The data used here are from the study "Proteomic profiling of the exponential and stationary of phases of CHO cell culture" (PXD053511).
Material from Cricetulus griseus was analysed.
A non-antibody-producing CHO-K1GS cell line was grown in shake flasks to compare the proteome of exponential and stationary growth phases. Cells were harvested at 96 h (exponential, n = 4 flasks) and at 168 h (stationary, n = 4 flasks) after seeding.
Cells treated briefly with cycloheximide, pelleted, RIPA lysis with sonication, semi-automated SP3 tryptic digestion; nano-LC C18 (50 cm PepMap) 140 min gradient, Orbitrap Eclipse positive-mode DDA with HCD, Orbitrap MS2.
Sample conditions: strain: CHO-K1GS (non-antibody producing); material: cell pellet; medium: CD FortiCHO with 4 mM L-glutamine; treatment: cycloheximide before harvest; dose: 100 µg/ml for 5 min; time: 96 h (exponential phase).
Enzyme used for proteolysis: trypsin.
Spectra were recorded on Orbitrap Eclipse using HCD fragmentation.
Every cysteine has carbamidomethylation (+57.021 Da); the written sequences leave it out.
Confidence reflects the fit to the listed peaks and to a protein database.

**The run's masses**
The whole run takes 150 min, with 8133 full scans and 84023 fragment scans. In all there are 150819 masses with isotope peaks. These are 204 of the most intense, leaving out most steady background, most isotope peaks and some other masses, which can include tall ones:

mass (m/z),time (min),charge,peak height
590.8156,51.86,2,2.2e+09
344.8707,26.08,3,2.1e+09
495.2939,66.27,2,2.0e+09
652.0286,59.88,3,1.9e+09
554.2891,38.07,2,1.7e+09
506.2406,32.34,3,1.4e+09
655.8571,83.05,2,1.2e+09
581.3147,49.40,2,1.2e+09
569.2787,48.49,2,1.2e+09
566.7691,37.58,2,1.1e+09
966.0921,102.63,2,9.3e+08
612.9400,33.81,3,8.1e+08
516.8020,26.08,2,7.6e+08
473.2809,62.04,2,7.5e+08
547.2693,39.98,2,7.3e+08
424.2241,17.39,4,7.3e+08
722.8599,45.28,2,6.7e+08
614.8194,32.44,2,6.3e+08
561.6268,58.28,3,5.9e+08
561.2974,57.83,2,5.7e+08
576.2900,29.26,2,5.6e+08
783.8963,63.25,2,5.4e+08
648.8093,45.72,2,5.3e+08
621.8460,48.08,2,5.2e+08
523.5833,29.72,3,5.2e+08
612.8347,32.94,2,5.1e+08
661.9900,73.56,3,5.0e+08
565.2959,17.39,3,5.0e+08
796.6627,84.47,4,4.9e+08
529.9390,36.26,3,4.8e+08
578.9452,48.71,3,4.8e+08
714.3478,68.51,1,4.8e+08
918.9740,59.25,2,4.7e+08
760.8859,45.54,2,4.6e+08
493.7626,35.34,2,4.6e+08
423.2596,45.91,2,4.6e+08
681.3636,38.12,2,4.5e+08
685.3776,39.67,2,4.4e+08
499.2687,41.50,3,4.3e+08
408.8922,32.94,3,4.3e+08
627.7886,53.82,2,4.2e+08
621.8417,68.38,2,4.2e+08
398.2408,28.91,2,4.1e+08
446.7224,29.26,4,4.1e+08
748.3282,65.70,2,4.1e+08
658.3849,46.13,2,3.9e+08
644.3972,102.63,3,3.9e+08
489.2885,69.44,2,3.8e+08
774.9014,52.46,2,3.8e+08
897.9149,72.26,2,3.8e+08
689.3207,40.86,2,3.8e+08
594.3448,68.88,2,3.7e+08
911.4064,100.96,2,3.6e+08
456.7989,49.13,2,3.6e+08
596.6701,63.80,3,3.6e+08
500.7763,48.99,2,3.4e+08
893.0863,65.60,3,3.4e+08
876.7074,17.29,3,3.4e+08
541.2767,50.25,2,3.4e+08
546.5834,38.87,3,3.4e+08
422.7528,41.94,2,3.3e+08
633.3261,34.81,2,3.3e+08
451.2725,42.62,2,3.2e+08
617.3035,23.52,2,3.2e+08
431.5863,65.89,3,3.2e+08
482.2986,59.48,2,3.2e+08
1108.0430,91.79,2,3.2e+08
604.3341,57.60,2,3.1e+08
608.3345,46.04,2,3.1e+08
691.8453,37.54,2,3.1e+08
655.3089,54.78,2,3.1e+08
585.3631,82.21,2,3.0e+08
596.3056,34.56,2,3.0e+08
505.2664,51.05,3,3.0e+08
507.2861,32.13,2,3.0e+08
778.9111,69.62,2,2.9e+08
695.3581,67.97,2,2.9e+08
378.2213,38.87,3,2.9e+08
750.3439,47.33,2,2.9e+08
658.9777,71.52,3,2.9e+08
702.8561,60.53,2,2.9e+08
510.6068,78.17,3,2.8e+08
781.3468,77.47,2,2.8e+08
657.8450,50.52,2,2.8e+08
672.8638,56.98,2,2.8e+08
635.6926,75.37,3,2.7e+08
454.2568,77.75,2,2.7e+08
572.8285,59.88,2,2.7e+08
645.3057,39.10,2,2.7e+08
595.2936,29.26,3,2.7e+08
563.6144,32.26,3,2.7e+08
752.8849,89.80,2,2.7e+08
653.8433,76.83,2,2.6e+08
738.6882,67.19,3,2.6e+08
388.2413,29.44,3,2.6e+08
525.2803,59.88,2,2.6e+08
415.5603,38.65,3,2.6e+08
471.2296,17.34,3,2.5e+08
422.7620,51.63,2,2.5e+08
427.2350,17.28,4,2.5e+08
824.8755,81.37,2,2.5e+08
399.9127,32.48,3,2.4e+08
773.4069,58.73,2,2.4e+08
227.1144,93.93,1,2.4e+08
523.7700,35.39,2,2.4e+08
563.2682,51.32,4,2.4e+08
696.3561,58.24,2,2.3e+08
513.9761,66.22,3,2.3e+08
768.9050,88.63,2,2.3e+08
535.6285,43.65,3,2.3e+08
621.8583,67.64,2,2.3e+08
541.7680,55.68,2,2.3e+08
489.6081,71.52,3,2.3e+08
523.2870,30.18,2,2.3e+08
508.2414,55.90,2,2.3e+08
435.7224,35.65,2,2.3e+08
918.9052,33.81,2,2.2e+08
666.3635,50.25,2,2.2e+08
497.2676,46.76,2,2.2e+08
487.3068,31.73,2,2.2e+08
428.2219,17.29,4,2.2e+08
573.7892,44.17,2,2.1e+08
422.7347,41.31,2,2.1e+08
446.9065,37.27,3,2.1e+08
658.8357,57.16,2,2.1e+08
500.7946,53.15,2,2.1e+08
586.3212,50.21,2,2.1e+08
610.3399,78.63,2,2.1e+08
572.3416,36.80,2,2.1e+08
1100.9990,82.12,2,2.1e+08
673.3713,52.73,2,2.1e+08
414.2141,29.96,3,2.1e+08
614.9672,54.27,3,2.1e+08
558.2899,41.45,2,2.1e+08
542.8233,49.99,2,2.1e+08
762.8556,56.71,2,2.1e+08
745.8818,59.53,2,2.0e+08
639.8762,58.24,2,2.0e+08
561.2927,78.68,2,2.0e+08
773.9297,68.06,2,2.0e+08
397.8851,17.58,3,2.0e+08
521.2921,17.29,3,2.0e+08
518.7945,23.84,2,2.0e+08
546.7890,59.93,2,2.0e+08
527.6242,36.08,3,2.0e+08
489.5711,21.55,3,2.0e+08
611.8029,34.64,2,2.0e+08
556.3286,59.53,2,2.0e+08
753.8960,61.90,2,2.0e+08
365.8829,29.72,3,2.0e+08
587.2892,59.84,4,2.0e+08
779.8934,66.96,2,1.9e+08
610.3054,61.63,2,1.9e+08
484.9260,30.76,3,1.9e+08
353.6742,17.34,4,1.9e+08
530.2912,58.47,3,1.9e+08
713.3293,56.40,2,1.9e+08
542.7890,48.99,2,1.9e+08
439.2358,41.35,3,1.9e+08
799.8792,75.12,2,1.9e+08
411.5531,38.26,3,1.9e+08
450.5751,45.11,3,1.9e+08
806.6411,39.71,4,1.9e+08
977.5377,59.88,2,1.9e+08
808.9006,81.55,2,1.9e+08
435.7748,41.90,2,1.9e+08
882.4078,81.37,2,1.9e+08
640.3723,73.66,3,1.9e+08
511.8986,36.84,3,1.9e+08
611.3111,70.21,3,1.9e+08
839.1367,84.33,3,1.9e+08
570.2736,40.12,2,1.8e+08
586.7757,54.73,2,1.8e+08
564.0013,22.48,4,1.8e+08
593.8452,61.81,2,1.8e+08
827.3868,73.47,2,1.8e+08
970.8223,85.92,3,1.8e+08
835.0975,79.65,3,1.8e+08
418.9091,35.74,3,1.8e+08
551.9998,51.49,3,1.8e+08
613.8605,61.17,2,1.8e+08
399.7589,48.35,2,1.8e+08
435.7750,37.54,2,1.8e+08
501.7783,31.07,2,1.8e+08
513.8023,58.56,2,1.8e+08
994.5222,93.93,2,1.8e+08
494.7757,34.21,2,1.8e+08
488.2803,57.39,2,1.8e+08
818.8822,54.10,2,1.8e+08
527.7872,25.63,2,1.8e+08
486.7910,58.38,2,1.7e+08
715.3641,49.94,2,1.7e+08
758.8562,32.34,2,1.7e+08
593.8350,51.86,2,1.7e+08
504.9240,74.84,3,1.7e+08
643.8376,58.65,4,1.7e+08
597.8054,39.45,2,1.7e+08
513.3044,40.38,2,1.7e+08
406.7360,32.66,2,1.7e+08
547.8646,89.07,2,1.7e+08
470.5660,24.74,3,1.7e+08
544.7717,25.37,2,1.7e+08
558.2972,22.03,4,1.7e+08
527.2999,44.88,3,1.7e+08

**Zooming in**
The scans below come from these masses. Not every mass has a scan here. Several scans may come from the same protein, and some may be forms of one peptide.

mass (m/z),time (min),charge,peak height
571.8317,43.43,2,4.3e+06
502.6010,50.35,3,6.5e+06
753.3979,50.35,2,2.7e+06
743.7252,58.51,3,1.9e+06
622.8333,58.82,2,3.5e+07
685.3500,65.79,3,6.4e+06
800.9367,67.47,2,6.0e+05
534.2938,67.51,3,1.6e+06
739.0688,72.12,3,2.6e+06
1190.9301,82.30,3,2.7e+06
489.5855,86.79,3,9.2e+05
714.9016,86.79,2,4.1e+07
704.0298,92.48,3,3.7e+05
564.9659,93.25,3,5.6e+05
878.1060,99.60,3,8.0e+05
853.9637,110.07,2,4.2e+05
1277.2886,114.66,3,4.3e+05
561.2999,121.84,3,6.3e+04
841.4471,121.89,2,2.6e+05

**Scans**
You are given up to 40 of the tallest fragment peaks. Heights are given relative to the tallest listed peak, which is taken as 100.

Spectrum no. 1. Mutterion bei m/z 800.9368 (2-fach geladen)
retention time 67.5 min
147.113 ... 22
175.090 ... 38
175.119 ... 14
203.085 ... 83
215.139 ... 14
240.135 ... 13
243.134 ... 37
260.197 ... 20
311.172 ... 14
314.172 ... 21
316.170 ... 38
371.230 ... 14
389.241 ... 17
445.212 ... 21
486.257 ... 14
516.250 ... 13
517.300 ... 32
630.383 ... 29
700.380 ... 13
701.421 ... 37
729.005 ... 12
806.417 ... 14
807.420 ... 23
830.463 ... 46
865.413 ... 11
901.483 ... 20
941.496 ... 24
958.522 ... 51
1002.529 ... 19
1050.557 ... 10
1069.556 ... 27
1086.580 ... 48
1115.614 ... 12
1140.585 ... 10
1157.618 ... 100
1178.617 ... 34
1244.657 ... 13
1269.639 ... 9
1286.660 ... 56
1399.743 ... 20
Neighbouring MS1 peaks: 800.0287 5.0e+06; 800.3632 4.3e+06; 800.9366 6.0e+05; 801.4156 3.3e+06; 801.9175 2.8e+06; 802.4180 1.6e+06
Peptide call: DLKEITPEGLQMVK
Estimated confidence: fairly high, 90%
Source protein: a variant or close relative of Bifunctional phosphoribosylaminoimidazole carboxylase/phosphoribosylaminoimidazole succinocarboxamide synthetase (PAICS, M1RNR0)
Fragment assignments: y1 (147.113), y8 (901.483), y9 (1002.529), y10 (1115.614), y11 (1244.657), b4 (486.257)
Likely interfering peptide: AMLEAQQEALQELK [z=2] - b2 (203.085), y2 (260.197), b3 (316.170), y3 (389.241), b4 (445.212), b5 (516.250), y4 (517.300), y5 (630.383), y6 (701.421), y7 (830.463), y8 (958.522), y9 (1086.580), y10 (1157.618), y11 (1286.660), y12 (1399.743)

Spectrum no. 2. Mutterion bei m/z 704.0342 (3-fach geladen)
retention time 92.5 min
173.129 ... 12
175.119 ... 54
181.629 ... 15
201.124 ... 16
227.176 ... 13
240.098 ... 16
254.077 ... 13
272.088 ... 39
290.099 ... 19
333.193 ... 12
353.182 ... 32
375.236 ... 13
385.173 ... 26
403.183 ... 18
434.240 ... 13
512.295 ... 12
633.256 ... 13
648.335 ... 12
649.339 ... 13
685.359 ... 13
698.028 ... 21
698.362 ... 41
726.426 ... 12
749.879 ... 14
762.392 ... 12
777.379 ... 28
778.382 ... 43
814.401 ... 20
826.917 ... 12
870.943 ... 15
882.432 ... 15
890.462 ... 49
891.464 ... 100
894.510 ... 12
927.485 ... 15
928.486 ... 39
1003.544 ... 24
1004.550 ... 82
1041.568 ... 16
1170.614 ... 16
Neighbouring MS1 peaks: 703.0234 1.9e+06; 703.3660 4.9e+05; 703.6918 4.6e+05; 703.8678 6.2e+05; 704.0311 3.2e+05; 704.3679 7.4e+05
Peptide call: QQLLEEAQELSDTLHSLR
Estimated confidence: high, 99%
Source protein: Chromosome transmission fidelity protein 18 homolog (Chtf18, G3HBV4)
Fragment assignments: y1 (175.119), y3 (375.236), y4 (512.295), y6 (726.426), y8 (928.486), y9 (1041.568), y10 (1170.614), y12 2+ (685.359), y13 2+ (749.879), y14 2+ (814.401), y15 2+ (870.943), y16 2+ (927.485), b2-NH3 (240.098), b3-NH3 (353.182), precursor-H2O 3+ (698.028), precursor-NH3 3+ (698.362)
Likely interfering peptide: DSSLLLEDVTWK [z=2] - b3 (290.099), y2 (333.193), b4 (403.183), y3 (434.240), y5 (648.335), y6 (777.379), y7 (890.462), y8 (1003.544)

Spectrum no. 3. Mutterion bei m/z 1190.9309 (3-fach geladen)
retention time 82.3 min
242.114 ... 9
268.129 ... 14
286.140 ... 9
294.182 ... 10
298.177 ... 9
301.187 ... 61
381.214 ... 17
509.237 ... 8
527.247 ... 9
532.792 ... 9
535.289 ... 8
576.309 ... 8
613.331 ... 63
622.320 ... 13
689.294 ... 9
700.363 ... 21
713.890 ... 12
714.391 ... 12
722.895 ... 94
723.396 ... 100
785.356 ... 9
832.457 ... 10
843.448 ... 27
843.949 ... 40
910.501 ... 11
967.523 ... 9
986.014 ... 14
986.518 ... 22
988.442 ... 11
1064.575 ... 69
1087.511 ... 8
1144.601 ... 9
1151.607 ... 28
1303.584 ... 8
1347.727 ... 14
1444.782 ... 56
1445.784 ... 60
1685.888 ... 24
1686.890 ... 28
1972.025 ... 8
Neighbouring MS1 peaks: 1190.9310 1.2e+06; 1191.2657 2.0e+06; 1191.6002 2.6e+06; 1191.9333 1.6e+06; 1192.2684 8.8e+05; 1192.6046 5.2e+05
Peptide call: AMVADNSIGEVESPVTPSTPGSPPVSPGPLSPGGTPGK
Estimated confidence: fairly high, 90%
Source protein: RELT-like protein 1 isoform X4 (LOC100773300, A0A9J7J865)
Fragment assignments: y3 (301.187), y7 (613.331), y8 (700.363), y10 (910.501), y11 (967.523), y12 (1064.575), y12 2+ (532.792), y13 (1151.607), y13 2+ (576.309), y15 (1347.727), y16 (1444.782), y16 2+ (722.895), y19 (1685.888), y19 2+ (843.448), y22 2+ (986.014), b7 (689.294), b10 (988.442), b11 (1087.511), b13 (1303.584), y16-H2O 2+ (713.890), b8-NH3 (785.356), int PGS (242.114), int VAD (286.140), int PPV (294.182), int PVT (298.177), int SPPV (381.214), int PSTPGS (527.247), int PGSPPV (535.289), y16-H2O 2+ isotope (714.391), y16 2+ isotope (723.396), y19 2+ isotope (843.949), y22 2+ isotope (986.518), y16 isotope (1445.784), y19 isotope (1686.890)

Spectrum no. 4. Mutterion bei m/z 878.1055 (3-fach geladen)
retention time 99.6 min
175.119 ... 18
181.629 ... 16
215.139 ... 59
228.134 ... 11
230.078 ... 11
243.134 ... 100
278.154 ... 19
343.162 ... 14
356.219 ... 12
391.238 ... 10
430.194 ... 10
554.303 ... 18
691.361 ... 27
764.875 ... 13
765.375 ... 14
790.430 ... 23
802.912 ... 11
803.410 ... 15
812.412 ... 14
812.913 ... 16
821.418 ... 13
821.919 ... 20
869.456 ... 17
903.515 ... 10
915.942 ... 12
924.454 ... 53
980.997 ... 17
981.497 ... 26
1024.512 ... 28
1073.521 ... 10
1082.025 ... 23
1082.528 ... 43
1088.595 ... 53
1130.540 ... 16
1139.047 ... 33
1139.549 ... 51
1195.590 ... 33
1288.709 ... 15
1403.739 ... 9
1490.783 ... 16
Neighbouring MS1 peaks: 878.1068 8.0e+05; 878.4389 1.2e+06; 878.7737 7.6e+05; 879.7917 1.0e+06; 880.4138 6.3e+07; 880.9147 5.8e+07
Peptide call: IELNDSINENSDTVGQIVHYIMK
Estimated confidence: high, 99%
Source protein: RELT-like protein 1 isoform X4 (LOC100773300, A0A9J7J865)
Fragment assignments: y2 (278.154), y3 (391.238), y4 (554.303), y5 (691.361), y6 (790.430), y7 (903.515), y9 (1088.595), y11 (1288.709), y12 (1403.739), y13 (1490.783), y14 2+ (802.912), y16 2+ (924.454), y17 2+ (980.997), y18 2+ (1024.512), y19 2+ (1082.025), y20 2+ (1139.047), y21 2+ (1195.590), b2 (243.134), b3 (356.219), y16-NH3 2+ (915.942), y19-NH3 2+ (1073.521), y20-NH3 2+ (1130.540), a2 (215.139), int LN (228.134), int ND (230.078), int LND (343.162), int LNDS (430.194), y14 2+ isotope (803.410), y17 2+ isotope (981.497), y19 2+ isotope (1082.528), y20 2+ isotope (1139.549)

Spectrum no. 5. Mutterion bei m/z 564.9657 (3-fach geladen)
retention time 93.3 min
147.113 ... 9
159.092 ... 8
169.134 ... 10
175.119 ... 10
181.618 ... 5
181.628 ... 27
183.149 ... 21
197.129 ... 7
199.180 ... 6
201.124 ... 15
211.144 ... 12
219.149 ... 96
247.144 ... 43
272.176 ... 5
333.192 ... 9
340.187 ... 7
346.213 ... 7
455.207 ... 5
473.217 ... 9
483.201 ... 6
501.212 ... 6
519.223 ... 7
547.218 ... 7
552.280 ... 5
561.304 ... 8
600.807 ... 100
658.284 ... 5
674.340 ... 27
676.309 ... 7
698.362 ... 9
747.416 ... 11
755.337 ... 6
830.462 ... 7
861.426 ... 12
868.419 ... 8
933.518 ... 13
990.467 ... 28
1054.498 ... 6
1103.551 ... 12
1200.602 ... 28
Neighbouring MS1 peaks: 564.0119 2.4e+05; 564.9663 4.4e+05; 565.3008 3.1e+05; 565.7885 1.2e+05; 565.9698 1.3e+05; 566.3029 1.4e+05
Peptide call: FVVFPIEYHDIWK
Estimated confidence: high, 99%
Source protein: Ribonucleoside-diphosphate reductase subunit M2 (Rrm2, G3I2K8)
Fragment assignments: y1 (147.113), y2 (333.192), y4 (561.304), y5 (698.362), y6 (861.426), y7 (990.467), y8 (1103.551), y8 2+ (552.280), y9 (1200.602), y9 2+ (600.807), y10 2+ (674.340), b2 (247.144), b3 (346.213), a2 (219.149), int PI-CO (183.149), int PI (211.144), int PIE (340.187), int PIEYHD (755.337), immonium W (159.092)

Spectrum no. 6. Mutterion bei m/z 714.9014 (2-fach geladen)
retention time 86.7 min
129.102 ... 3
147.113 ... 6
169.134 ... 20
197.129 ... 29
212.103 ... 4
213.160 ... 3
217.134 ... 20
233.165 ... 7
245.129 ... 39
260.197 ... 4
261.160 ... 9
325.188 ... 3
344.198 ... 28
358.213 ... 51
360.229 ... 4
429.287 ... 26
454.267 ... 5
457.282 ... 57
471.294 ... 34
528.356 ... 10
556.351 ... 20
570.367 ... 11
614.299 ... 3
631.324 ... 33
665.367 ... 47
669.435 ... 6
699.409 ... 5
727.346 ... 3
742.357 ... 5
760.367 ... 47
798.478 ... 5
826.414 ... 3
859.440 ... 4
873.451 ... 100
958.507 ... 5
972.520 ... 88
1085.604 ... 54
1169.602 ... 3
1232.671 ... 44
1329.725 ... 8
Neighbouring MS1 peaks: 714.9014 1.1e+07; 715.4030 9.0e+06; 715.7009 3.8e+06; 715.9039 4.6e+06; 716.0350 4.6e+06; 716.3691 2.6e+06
Peptide call: VPFLVLECPNLK
Estimated confidence: high, 99%
Source protein: Oligosaccharyltransferase complex subunit (Ostc, A0A8C2LXK8)
Fragment assignments: y1 (147.113), y2 (260.197), y4 (471.294), y5 (631.324), y6 (760.367), y7 (873.451), y8 (972.520), y9 (1085.604), y10 (1232.671), y11 (1329.725), y11 2+ (665.367), b2 (197.129), b3 (344.198), b4 (457.282), b5 (556.351), b6 (669.435), b7 (798.478), b8 (958.507), b10 (1169.602), y1-H2O (129.102), y4-NH3 (454.267), y5-NH3 (614.299), y6-H2O (742.357), a2 (169.134), a4 (429.287), a5 (528.356), int PN (212.103), int LV (213.160), int PF-CO (217.134), int FL-CO (233.165), int PF (245.129), int FL (261.160), int PNL (325.188), int PFL (358.213), int FLV (360.229), int PFLVL (570.367), int PFLVLE (699.409)

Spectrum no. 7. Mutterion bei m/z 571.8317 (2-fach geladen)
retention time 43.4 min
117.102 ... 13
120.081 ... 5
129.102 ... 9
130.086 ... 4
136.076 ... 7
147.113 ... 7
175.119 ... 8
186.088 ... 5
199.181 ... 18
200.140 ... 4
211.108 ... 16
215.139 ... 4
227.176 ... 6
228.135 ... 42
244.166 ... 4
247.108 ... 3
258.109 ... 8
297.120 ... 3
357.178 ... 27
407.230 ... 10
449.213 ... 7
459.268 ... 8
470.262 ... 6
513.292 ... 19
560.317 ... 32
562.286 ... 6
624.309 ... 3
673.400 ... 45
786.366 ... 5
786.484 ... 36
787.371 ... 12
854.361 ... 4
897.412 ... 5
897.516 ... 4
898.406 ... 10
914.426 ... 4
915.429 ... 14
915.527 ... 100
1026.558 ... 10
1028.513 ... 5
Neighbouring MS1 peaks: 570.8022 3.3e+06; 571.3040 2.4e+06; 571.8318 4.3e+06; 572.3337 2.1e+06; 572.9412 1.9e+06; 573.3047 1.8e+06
Peptide call: VQEIITNAVR
Estimated confidence: high, 99%
Source protein: Ribonucleoside-diphosphate reductase subunit M2 (Rrm2, G3I2K8)
Fragment assignments: y1 (175.119), y4 (459.268), y5 (560.317), y6 (673.400), y7 (786.484), y8 (915.527), b2 (228.135), b3 (357.178), b4 (470.262), y8-H2O (897.516), y9-NH3 (1026.558), y9-H2O 2+ (513.292), b2-NH3 (211.108), a2 (200.140), int NA (186.088), int II-CO (199.181), int IT (215.139), int II (227.176), int QE (258.109)

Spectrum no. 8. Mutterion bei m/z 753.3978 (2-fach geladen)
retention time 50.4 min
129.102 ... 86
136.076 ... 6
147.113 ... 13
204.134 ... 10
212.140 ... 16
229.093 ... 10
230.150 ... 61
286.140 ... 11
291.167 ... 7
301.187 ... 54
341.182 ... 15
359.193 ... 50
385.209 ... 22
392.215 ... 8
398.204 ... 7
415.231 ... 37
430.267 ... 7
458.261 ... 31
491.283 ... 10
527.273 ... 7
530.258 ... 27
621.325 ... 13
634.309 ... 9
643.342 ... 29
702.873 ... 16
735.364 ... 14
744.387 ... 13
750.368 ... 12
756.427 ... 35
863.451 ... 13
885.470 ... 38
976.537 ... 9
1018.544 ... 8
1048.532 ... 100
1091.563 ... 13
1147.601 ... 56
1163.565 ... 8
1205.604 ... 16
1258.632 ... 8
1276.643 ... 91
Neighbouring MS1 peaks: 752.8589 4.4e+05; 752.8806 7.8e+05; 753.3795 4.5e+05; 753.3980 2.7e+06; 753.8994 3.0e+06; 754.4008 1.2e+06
Peptide call: TKEVYELLDNPGK
Estimated confidence: high, 99%
Source protein: Bifunctional phosphoribosylaminoimidazole carboxylase/phosphoribosylaminoimidazole succinocarboxamide synthetase (PAICS, M1RNR0)
Fragment assignments: y1 (147.113), y2 (204.134), y3 (301.187), y4 (415.231), y5 (530.258), y6 (643.342), y7 (756.427), y8 (885.470), y9 (1048.532), y10 (1147.601), y11 (1276.643), y12 2+ (702.873), b2 (230.150), b3 (359.193), b4 (458.261), b5 (621.325), b6 (750.368), b7 (863.451), b8 (976.537), b9 (1091.563), b10 (1205.604), y1-H2O (129.102), y4-NH3 (398.204), y11-H2O (1258.632), b2-H2O (212.140), b3-H2O (341.182), a4 (430.267), precursor-H2O 2+ (744.387), immonium Y (136.076)

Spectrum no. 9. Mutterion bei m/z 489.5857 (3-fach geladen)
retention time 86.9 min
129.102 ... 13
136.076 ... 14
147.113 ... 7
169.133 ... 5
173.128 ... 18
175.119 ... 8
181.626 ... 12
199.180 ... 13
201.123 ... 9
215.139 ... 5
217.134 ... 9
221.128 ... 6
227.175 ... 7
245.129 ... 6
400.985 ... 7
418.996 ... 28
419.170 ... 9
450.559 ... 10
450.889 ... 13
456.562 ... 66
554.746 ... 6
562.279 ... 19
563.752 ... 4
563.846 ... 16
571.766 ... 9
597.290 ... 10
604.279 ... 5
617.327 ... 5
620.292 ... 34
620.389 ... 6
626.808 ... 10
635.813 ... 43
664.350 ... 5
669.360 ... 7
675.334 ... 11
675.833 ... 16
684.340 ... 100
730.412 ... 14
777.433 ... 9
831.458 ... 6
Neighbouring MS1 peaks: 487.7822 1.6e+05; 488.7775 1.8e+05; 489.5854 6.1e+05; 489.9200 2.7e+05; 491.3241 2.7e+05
Peptide call: VPFLVLECPNLK, carrying a calcium ion in place of two protons (+37.947 Da) at an undetermined site
Estimated confidence: very low, 25%
Source protein: Oligosaccharyltransferase complex subunit (Ostc, A0A8C2LXK8), if the peptide is right
Fragment assignments: y1 (147.113), y9 2+ (562.279), y10 2+ (635.813), y11 2+ (684.340), y11 3+ (456.562), y1-H2O (129.102), y10-H2O 2+ (626.808), y11-H2O 2+ (675.334), y11-NH3 2+ (675.833), a2 (169.133)

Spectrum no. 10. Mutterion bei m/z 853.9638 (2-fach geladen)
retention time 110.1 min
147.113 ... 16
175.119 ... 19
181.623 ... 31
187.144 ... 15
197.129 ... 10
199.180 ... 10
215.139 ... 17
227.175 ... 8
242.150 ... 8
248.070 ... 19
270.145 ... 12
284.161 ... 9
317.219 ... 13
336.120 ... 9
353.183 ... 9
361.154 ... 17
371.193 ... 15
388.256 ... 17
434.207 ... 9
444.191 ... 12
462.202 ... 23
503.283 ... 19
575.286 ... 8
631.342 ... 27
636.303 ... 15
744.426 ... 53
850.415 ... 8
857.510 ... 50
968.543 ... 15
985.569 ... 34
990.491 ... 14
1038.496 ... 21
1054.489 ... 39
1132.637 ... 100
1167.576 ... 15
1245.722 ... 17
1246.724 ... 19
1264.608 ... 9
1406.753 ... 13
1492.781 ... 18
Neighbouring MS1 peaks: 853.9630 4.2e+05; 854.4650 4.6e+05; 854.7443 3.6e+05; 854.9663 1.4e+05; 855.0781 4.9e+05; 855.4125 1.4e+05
Peptide call: ITSCIFQLLQDAGIK
Estimated confidence: high, 99%
Source protein: Bifunctional phosphoribosylaminoimidazole carboxylase/phosphoribosylaminoimidazole succinocarboxamide synthetase (PAICS, M1RNR0)
Fragment assignments: y1 (147.113), y3 (317.219), y4 (388.256), y5 (503.283), y6 (631.342), y7 (744.426), y8 (857.510), y9 (985.569), y10 (1132.637), y11 (1245.722), y13 (1492.781), b2 (215.139), b4 (462.202), b5 (575.286), b7 (850.415), y9-NH3 (968.543), b2-H2O (197.129), b3-H2O (284.161), b4-H2O (444.191), a2 (187.144), a4 (434.207), int QL (242.150), int SC (248.070), int SCI (361.154), y11 isotope (1246.724)
Likely interfering peptide: ILQSSSEIGYDAMLGDFVNM(ox)VEK [z=3] - b2 (227.175), y5 (636.303), y9 (1054.489), y10 (1167.576), b12 (1264.608)

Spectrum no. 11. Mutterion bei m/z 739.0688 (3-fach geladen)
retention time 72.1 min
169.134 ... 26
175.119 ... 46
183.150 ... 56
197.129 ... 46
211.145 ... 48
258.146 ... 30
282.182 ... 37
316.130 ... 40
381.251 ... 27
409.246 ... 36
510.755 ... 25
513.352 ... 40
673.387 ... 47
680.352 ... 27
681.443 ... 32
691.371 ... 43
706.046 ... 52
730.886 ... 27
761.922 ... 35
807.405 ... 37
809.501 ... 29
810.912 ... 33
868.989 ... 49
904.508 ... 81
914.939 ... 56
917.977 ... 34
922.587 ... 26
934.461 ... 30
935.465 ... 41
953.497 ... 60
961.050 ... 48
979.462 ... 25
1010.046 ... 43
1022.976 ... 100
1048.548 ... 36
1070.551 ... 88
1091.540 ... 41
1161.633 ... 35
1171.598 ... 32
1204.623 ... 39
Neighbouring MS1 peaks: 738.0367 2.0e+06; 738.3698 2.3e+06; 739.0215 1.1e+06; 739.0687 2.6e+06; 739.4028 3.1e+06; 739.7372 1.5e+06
Peptide call: VPLATITDQQQLQVS(ph)PLKR
Estimated confidence: high, 99%
Source protein: Ribonucleoside-diphosphate reductase subunit M2 (Rrm2, G3I2K8)
Fragment assignments: y1 (175.119), y4 (513.352), y5 (680.352), y13 2+ (810.912), y15 2+ (917.977), y16 2+ (953.497), y17 2+ (1010.046), y18 3+ (706.046), b2 (197.129), b4 (381.251), y6-H3PO4 (681.443), y7-H3PO4 (809.501), y8-H3PO4 (922.587), y13-H3PO4 2+ (761.922), y15-H3PO4 2+ (868.989), y16-H3PO4 2+ (904.508), y17-H3PO4 2+ (961.050), a2 (169.134), int PL-CO (183.150), int PL (211.145), int PLA (282.182)

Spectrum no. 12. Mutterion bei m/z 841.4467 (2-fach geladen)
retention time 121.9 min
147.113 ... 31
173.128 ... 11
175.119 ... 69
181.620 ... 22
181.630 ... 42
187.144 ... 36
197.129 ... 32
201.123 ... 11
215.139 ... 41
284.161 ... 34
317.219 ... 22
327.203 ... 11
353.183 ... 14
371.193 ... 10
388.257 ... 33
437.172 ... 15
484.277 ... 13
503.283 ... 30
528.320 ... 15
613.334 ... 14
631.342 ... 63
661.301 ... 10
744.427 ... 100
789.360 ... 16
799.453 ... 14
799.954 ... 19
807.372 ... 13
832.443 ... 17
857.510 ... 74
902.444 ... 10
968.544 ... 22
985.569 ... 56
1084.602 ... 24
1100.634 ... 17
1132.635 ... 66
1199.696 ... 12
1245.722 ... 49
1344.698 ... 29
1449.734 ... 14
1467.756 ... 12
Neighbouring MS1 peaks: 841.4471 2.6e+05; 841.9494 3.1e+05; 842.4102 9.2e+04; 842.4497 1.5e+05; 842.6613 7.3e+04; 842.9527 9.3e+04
Peptide call: ITSCSFQLLQDAGIK isolated at M+1
Estimated confidence: fairly high, 90%
Source protein: a variant or close relative of Bifunctional phosphoribosylaminoimidazole carboxylase/phosphoribosylaminoimidazole succinocarboxamide synthetase (PAICS, M1RNR0)
Fragment assignments: y1 (147.113), y3 (317.219), y4 (388.257), y5 (503.283), y6 (631.342), y7 (744.427), y8 (857.510), y9 (985.569), y10 (1132.635), b2 (215.139), y6-H2O (613.334), y9-NH3 (968.544), b2-H2O (197.129), b3-H2O (284.161), a2 (187.144)

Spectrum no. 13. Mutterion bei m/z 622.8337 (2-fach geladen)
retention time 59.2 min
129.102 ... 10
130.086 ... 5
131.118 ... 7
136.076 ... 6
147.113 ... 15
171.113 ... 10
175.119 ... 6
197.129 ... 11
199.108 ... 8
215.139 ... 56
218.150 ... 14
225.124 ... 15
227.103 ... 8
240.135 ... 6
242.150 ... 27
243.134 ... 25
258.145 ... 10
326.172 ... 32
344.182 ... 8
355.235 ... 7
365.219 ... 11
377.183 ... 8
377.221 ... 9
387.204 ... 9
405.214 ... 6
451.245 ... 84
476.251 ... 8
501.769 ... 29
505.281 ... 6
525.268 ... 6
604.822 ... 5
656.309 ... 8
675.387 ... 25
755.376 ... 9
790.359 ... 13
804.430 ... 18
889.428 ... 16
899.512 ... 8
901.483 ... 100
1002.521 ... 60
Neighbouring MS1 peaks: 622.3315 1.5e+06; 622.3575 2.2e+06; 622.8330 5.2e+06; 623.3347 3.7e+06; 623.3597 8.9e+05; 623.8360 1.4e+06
Compared with scan 1, the neutral mass is about 356.21 Da lighter. The peaks in common include that scan's y1, y8 and y9.
Peptide call: EITPEGLQMVK
Estimated confidence: high, 99%
Source protein: a variant or close relative of Bifunctional phosphoribosylaminoimidazole carboxylase/phosphoribosylaminoimidazole succinocarboxamide synthetase (PAICS, M1RNR0)
Fragment assignments: y1 (147.113), y3 (377.221), y4 (505.281), y6 (675.387), y7 (804.430), y8 (901.483), y8 2+ (451.245), y9 (1002.521), y9 2+ (501.769), b2 (243.134), b3 (344.182), y1-H2O (129.102), y1-NH3 (130.086), b2-H2O (225.124), b3-H2O (326.172), a2 (215.139), int GL (171.113), int TP (199.108), int PE (227.103), int LQ (242.150), int PEGLQ (525.268), int PEGLQM (656.309)

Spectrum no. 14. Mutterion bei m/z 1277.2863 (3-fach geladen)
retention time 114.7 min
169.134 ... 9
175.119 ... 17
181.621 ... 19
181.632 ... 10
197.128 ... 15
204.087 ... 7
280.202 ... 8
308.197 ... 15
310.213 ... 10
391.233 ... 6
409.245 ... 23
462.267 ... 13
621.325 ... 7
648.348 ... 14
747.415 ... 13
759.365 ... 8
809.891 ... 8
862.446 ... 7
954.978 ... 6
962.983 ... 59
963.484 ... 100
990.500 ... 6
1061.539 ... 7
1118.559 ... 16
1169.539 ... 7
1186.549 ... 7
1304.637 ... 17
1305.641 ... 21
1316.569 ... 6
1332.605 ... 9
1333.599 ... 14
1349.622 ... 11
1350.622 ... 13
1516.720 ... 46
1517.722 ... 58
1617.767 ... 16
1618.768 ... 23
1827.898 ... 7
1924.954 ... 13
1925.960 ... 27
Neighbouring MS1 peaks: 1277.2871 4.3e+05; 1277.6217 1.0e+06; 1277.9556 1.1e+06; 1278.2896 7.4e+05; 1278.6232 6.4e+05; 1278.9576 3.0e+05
Peptide call: SNGLGPVMSGNTAYPVISCPPITPDWGAQDVWSSLR
Estimated confidence: fairly high, 90%
Source protein: Bifunctional phosphoribosylaminoimidazole carboxylase/phosphoribosylaminoimidazole succinocarboxamide synthetase (PAICS, M1RNR0)
Fragment assignments: y1 (175.119), y4 (462.267), y5 (648.348), y6 (747.415), y7 (862.446), y8 (990.500), y9 (1061.539), y10 (1118.559), y11 (1304.637), y13 (1516.720), y14 (1617.767), y16 (1827.898), y17 (1924.954), y17 2+ (962.983), b13 (1186.549), b14 (1349.622), int PV-CO (169.134), int PV (197.128), int PPI (308.197), int PVI (310.213), int PPIT (409.245), int PPITPD (621.325), y17 2+ isotope (963.484), y11 isotope (1305.641), b14 isotope (1350.622), y13 isotope (1517.722), y14 isotope (1618.768), y17 isotope (1925.960)

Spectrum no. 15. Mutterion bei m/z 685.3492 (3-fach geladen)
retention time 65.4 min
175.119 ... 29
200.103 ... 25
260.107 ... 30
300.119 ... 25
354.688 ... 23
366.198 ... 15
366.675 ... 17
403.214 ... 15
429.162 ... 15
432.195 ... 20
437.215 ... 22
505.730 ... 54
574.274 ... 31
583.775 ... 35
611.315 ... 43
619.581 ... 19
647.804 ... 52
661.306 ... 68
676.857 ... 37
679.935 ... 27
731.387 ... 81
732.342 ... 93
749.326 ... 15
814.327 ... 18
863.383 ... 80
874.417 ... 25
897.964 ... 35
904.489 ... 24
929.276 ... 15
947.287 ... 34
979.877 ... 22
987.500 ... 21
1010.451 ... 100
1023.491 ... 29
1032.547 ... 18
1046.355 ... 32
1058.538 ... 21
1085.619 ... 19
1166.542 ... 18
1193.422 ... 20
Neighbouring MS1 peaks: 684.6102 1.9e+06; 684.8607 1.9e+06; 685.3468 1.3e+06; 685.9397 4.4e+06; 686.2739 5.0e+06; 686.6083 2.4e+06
Peptide call: VCIESEHNPDTLLATLNK
Estimated confidence: low, 60%
Source protein: Copper transport protein ATOX1 (Atox1, A0A9J7GE91), if the peptide is right
Fragment assignments: y10 (1085.619), y16 2+ (897.964), b2 (260.107)

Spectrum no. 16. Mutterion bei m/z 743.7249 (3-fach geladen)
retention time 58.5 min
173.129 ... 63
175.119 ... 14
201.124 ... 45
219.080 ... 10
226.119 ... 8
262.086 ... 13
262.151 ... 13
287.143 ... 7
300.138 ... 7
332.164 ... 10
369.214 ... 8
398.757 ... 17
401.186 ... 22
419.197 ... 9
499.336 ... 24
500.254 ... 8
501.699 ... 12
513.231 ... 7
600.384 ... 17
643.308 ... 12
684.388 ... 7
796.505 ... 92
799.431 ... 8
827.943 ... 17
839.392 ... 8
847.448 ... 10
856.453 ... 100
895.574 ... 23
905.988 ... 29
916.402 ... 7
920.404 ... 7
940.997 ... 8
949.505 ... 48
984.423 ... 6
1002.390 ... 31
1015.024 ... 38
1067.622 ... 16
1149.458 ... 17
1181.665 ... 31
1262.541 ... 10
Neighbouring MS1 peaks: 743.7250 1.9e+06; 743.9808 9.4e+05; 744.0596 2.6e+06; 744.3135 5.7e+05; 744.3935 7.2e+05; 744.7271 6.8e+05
Peptide call: SLMSVGGTESVNGDVPVTPVKR
Estimated confidence: high, 99%
Source protein: RELT-like protein 1 isoform X4 (LOC100773300, A0A9J7J865)
Fragment assignments: y1 (175.119), y4 (499.336), y5 (600.384), y7 (796.505), y7 2+ (398.757), y8 (895.574), y10 (1067.622), y11 (1181.665), y13 2+ (684.388), y15 2+ (799.431), y16 2+ (827.943), y17 2+ (856.453), y18 2+ (905.988), y19 2+ (949.505), y20 2+ (1015.024), b2 (201.124), b3 (332.164), b4 (419.197), y17-H2O 2+ (847.448), y19-NH3 2+ (940.997), b4-H2O (401.186), b5-H2O (500.254), a2 (173.129), int MS (219.080)

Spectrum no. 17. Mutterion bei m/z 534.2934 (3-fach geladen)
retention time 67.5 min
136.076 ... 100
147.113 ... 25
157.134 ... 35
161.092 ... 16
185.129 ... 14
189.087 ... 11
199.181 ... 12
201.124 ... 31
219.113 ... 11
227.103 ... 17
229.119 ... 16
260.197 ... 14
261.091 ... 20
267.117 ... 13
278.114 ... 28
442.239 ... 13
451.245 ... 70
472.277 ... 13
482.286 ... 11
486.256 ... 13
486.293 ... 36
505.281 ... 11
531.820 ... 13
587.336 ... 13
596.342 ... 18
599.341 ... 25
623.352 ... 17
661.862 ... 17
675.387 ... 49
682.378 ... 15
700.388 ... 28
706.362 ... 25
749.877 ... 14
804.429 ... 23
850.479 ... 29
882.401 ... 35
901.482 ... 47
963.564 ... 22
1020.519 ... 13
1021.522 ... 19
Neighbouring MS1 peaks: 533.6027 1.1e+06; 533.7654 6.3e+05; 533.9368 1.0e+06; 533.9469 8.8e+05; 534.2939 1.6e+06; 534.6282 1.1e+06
The same neutral mass as scan 1, in a different charge state and at about the same time. The peaks in common include scan 1's b4, y1 and y8.
Peptide call: DLKEITPEGLQMVK
Estimated confidence: high, 99%
Source protein: a variant or close relative of Bifunctional phosphoribosylaminoimidazole carboxylase/phosphoribosylaminoimidazole succinocarboxamide synthetase (PAICS, M1RNR0)
Fragment assignments: y1 (147.113), y4 (505.281), y6 (675.387), y7 (804.429), y8 (901.482), y8 2+ (451.245), b2 (229.119), b4 (486.256), b5 (599.341), b6 (700.388), y8-H2O 2+ (442.239), b6-H2O (682.378), a2 (201.124), int KEIT (472.277)

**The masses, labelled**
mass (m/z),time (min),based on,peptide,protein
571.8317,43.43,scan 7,VQEIITNAVR,Rrm2
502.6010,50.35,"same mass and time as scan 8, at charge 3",TKEVYELLDNPGK,PAICS
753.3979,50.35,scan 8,TKEVYELLDNPGK,PAICS
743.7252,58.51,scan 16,SLMSVGGTESVNGDVPVTPVKR,RELT-like protein 1 isoform X4 (A0A9J7J865)
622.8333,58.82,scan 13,EITPEGLQMVK,a variant or close relative of PAICS
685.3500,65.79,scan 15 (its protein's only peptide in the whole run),VCIESEHNPDTLLATLNK (uncertain),"Atox1, if the peptide is right (rests on one peptide)"
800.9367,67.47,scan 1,DLKEITPEGLQMVK,a variant or close relative of PAICS
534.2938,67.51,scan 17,DLKEITPEGLQMVK,a variant or close relative of PAICS
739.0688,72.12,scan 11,VPLATITDQQQLQVS(ph)PLKR,Rrm2
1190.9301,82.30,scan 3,AMVADNSIGEVESPVTPSTPGSPPVSPGPLSPGGTPGK,RELT-like protein 1 isoform X4 (A0A9J7J865)
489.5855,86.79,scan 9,VPFLVLECPNLK + a calcium ion in place of two protons (+37.947 Da) (site open) (only a guess),"Ostc, if the peptide is right"
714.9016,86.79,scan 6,VPFLVLECPNLK,Ostc
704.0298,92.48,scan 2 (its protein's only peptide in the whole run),QQLLEEAQELSDTLHSLR,Chtf18 (rests on one peptide)
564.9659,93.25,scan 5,FVVFPIEYHDIWK,Rrm2
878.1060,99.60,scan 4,IELNDSINENSDTVGQIVHYIMK,RELT-like protein 1 isoform X4 (A0A9J7J865)
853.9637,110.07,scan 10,ITSCIFQLLQDAGIK,PAICS
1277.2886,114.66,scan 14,SNGLGPVMSGNTAYPVISCPPITPDWGAQDVWSSLR,PAICS
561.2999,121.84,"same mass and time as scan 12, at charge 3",ITSCSFQLLQDAGIK isolated at M+1,a variant or close relative of PAICS
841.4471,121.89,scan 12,ITSCSFQLLQDAGIK isolated at M+1,a variant or close relative of PAICS

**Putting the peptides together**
- Scans 1, 8, 10, 12, 13, 14 and 17: 6 peptides of Bifunctional phosphoribosylaminoimidazole carboxylase/phosphoribosylaminoimidazole succinocarboxamide synthetase (PAICS, M1RNR0) or of its close relatives.
- Scans 3, 4 and 16: 3 peptides of RELT-like protein 1 isoform X4 (LOC100773300, A0A9J7J865). These scans cover residues 105-127, 137-174 and 245-266 of its 272 residues.
- Scans 5, 7 and 11: 3 peptides of Ribonucleoside-diphosphate reductase subunit M2 (Rrm2, G3I2K8). These scans cover residues 6-24, 81-93 and 290-299 of its 390 residues.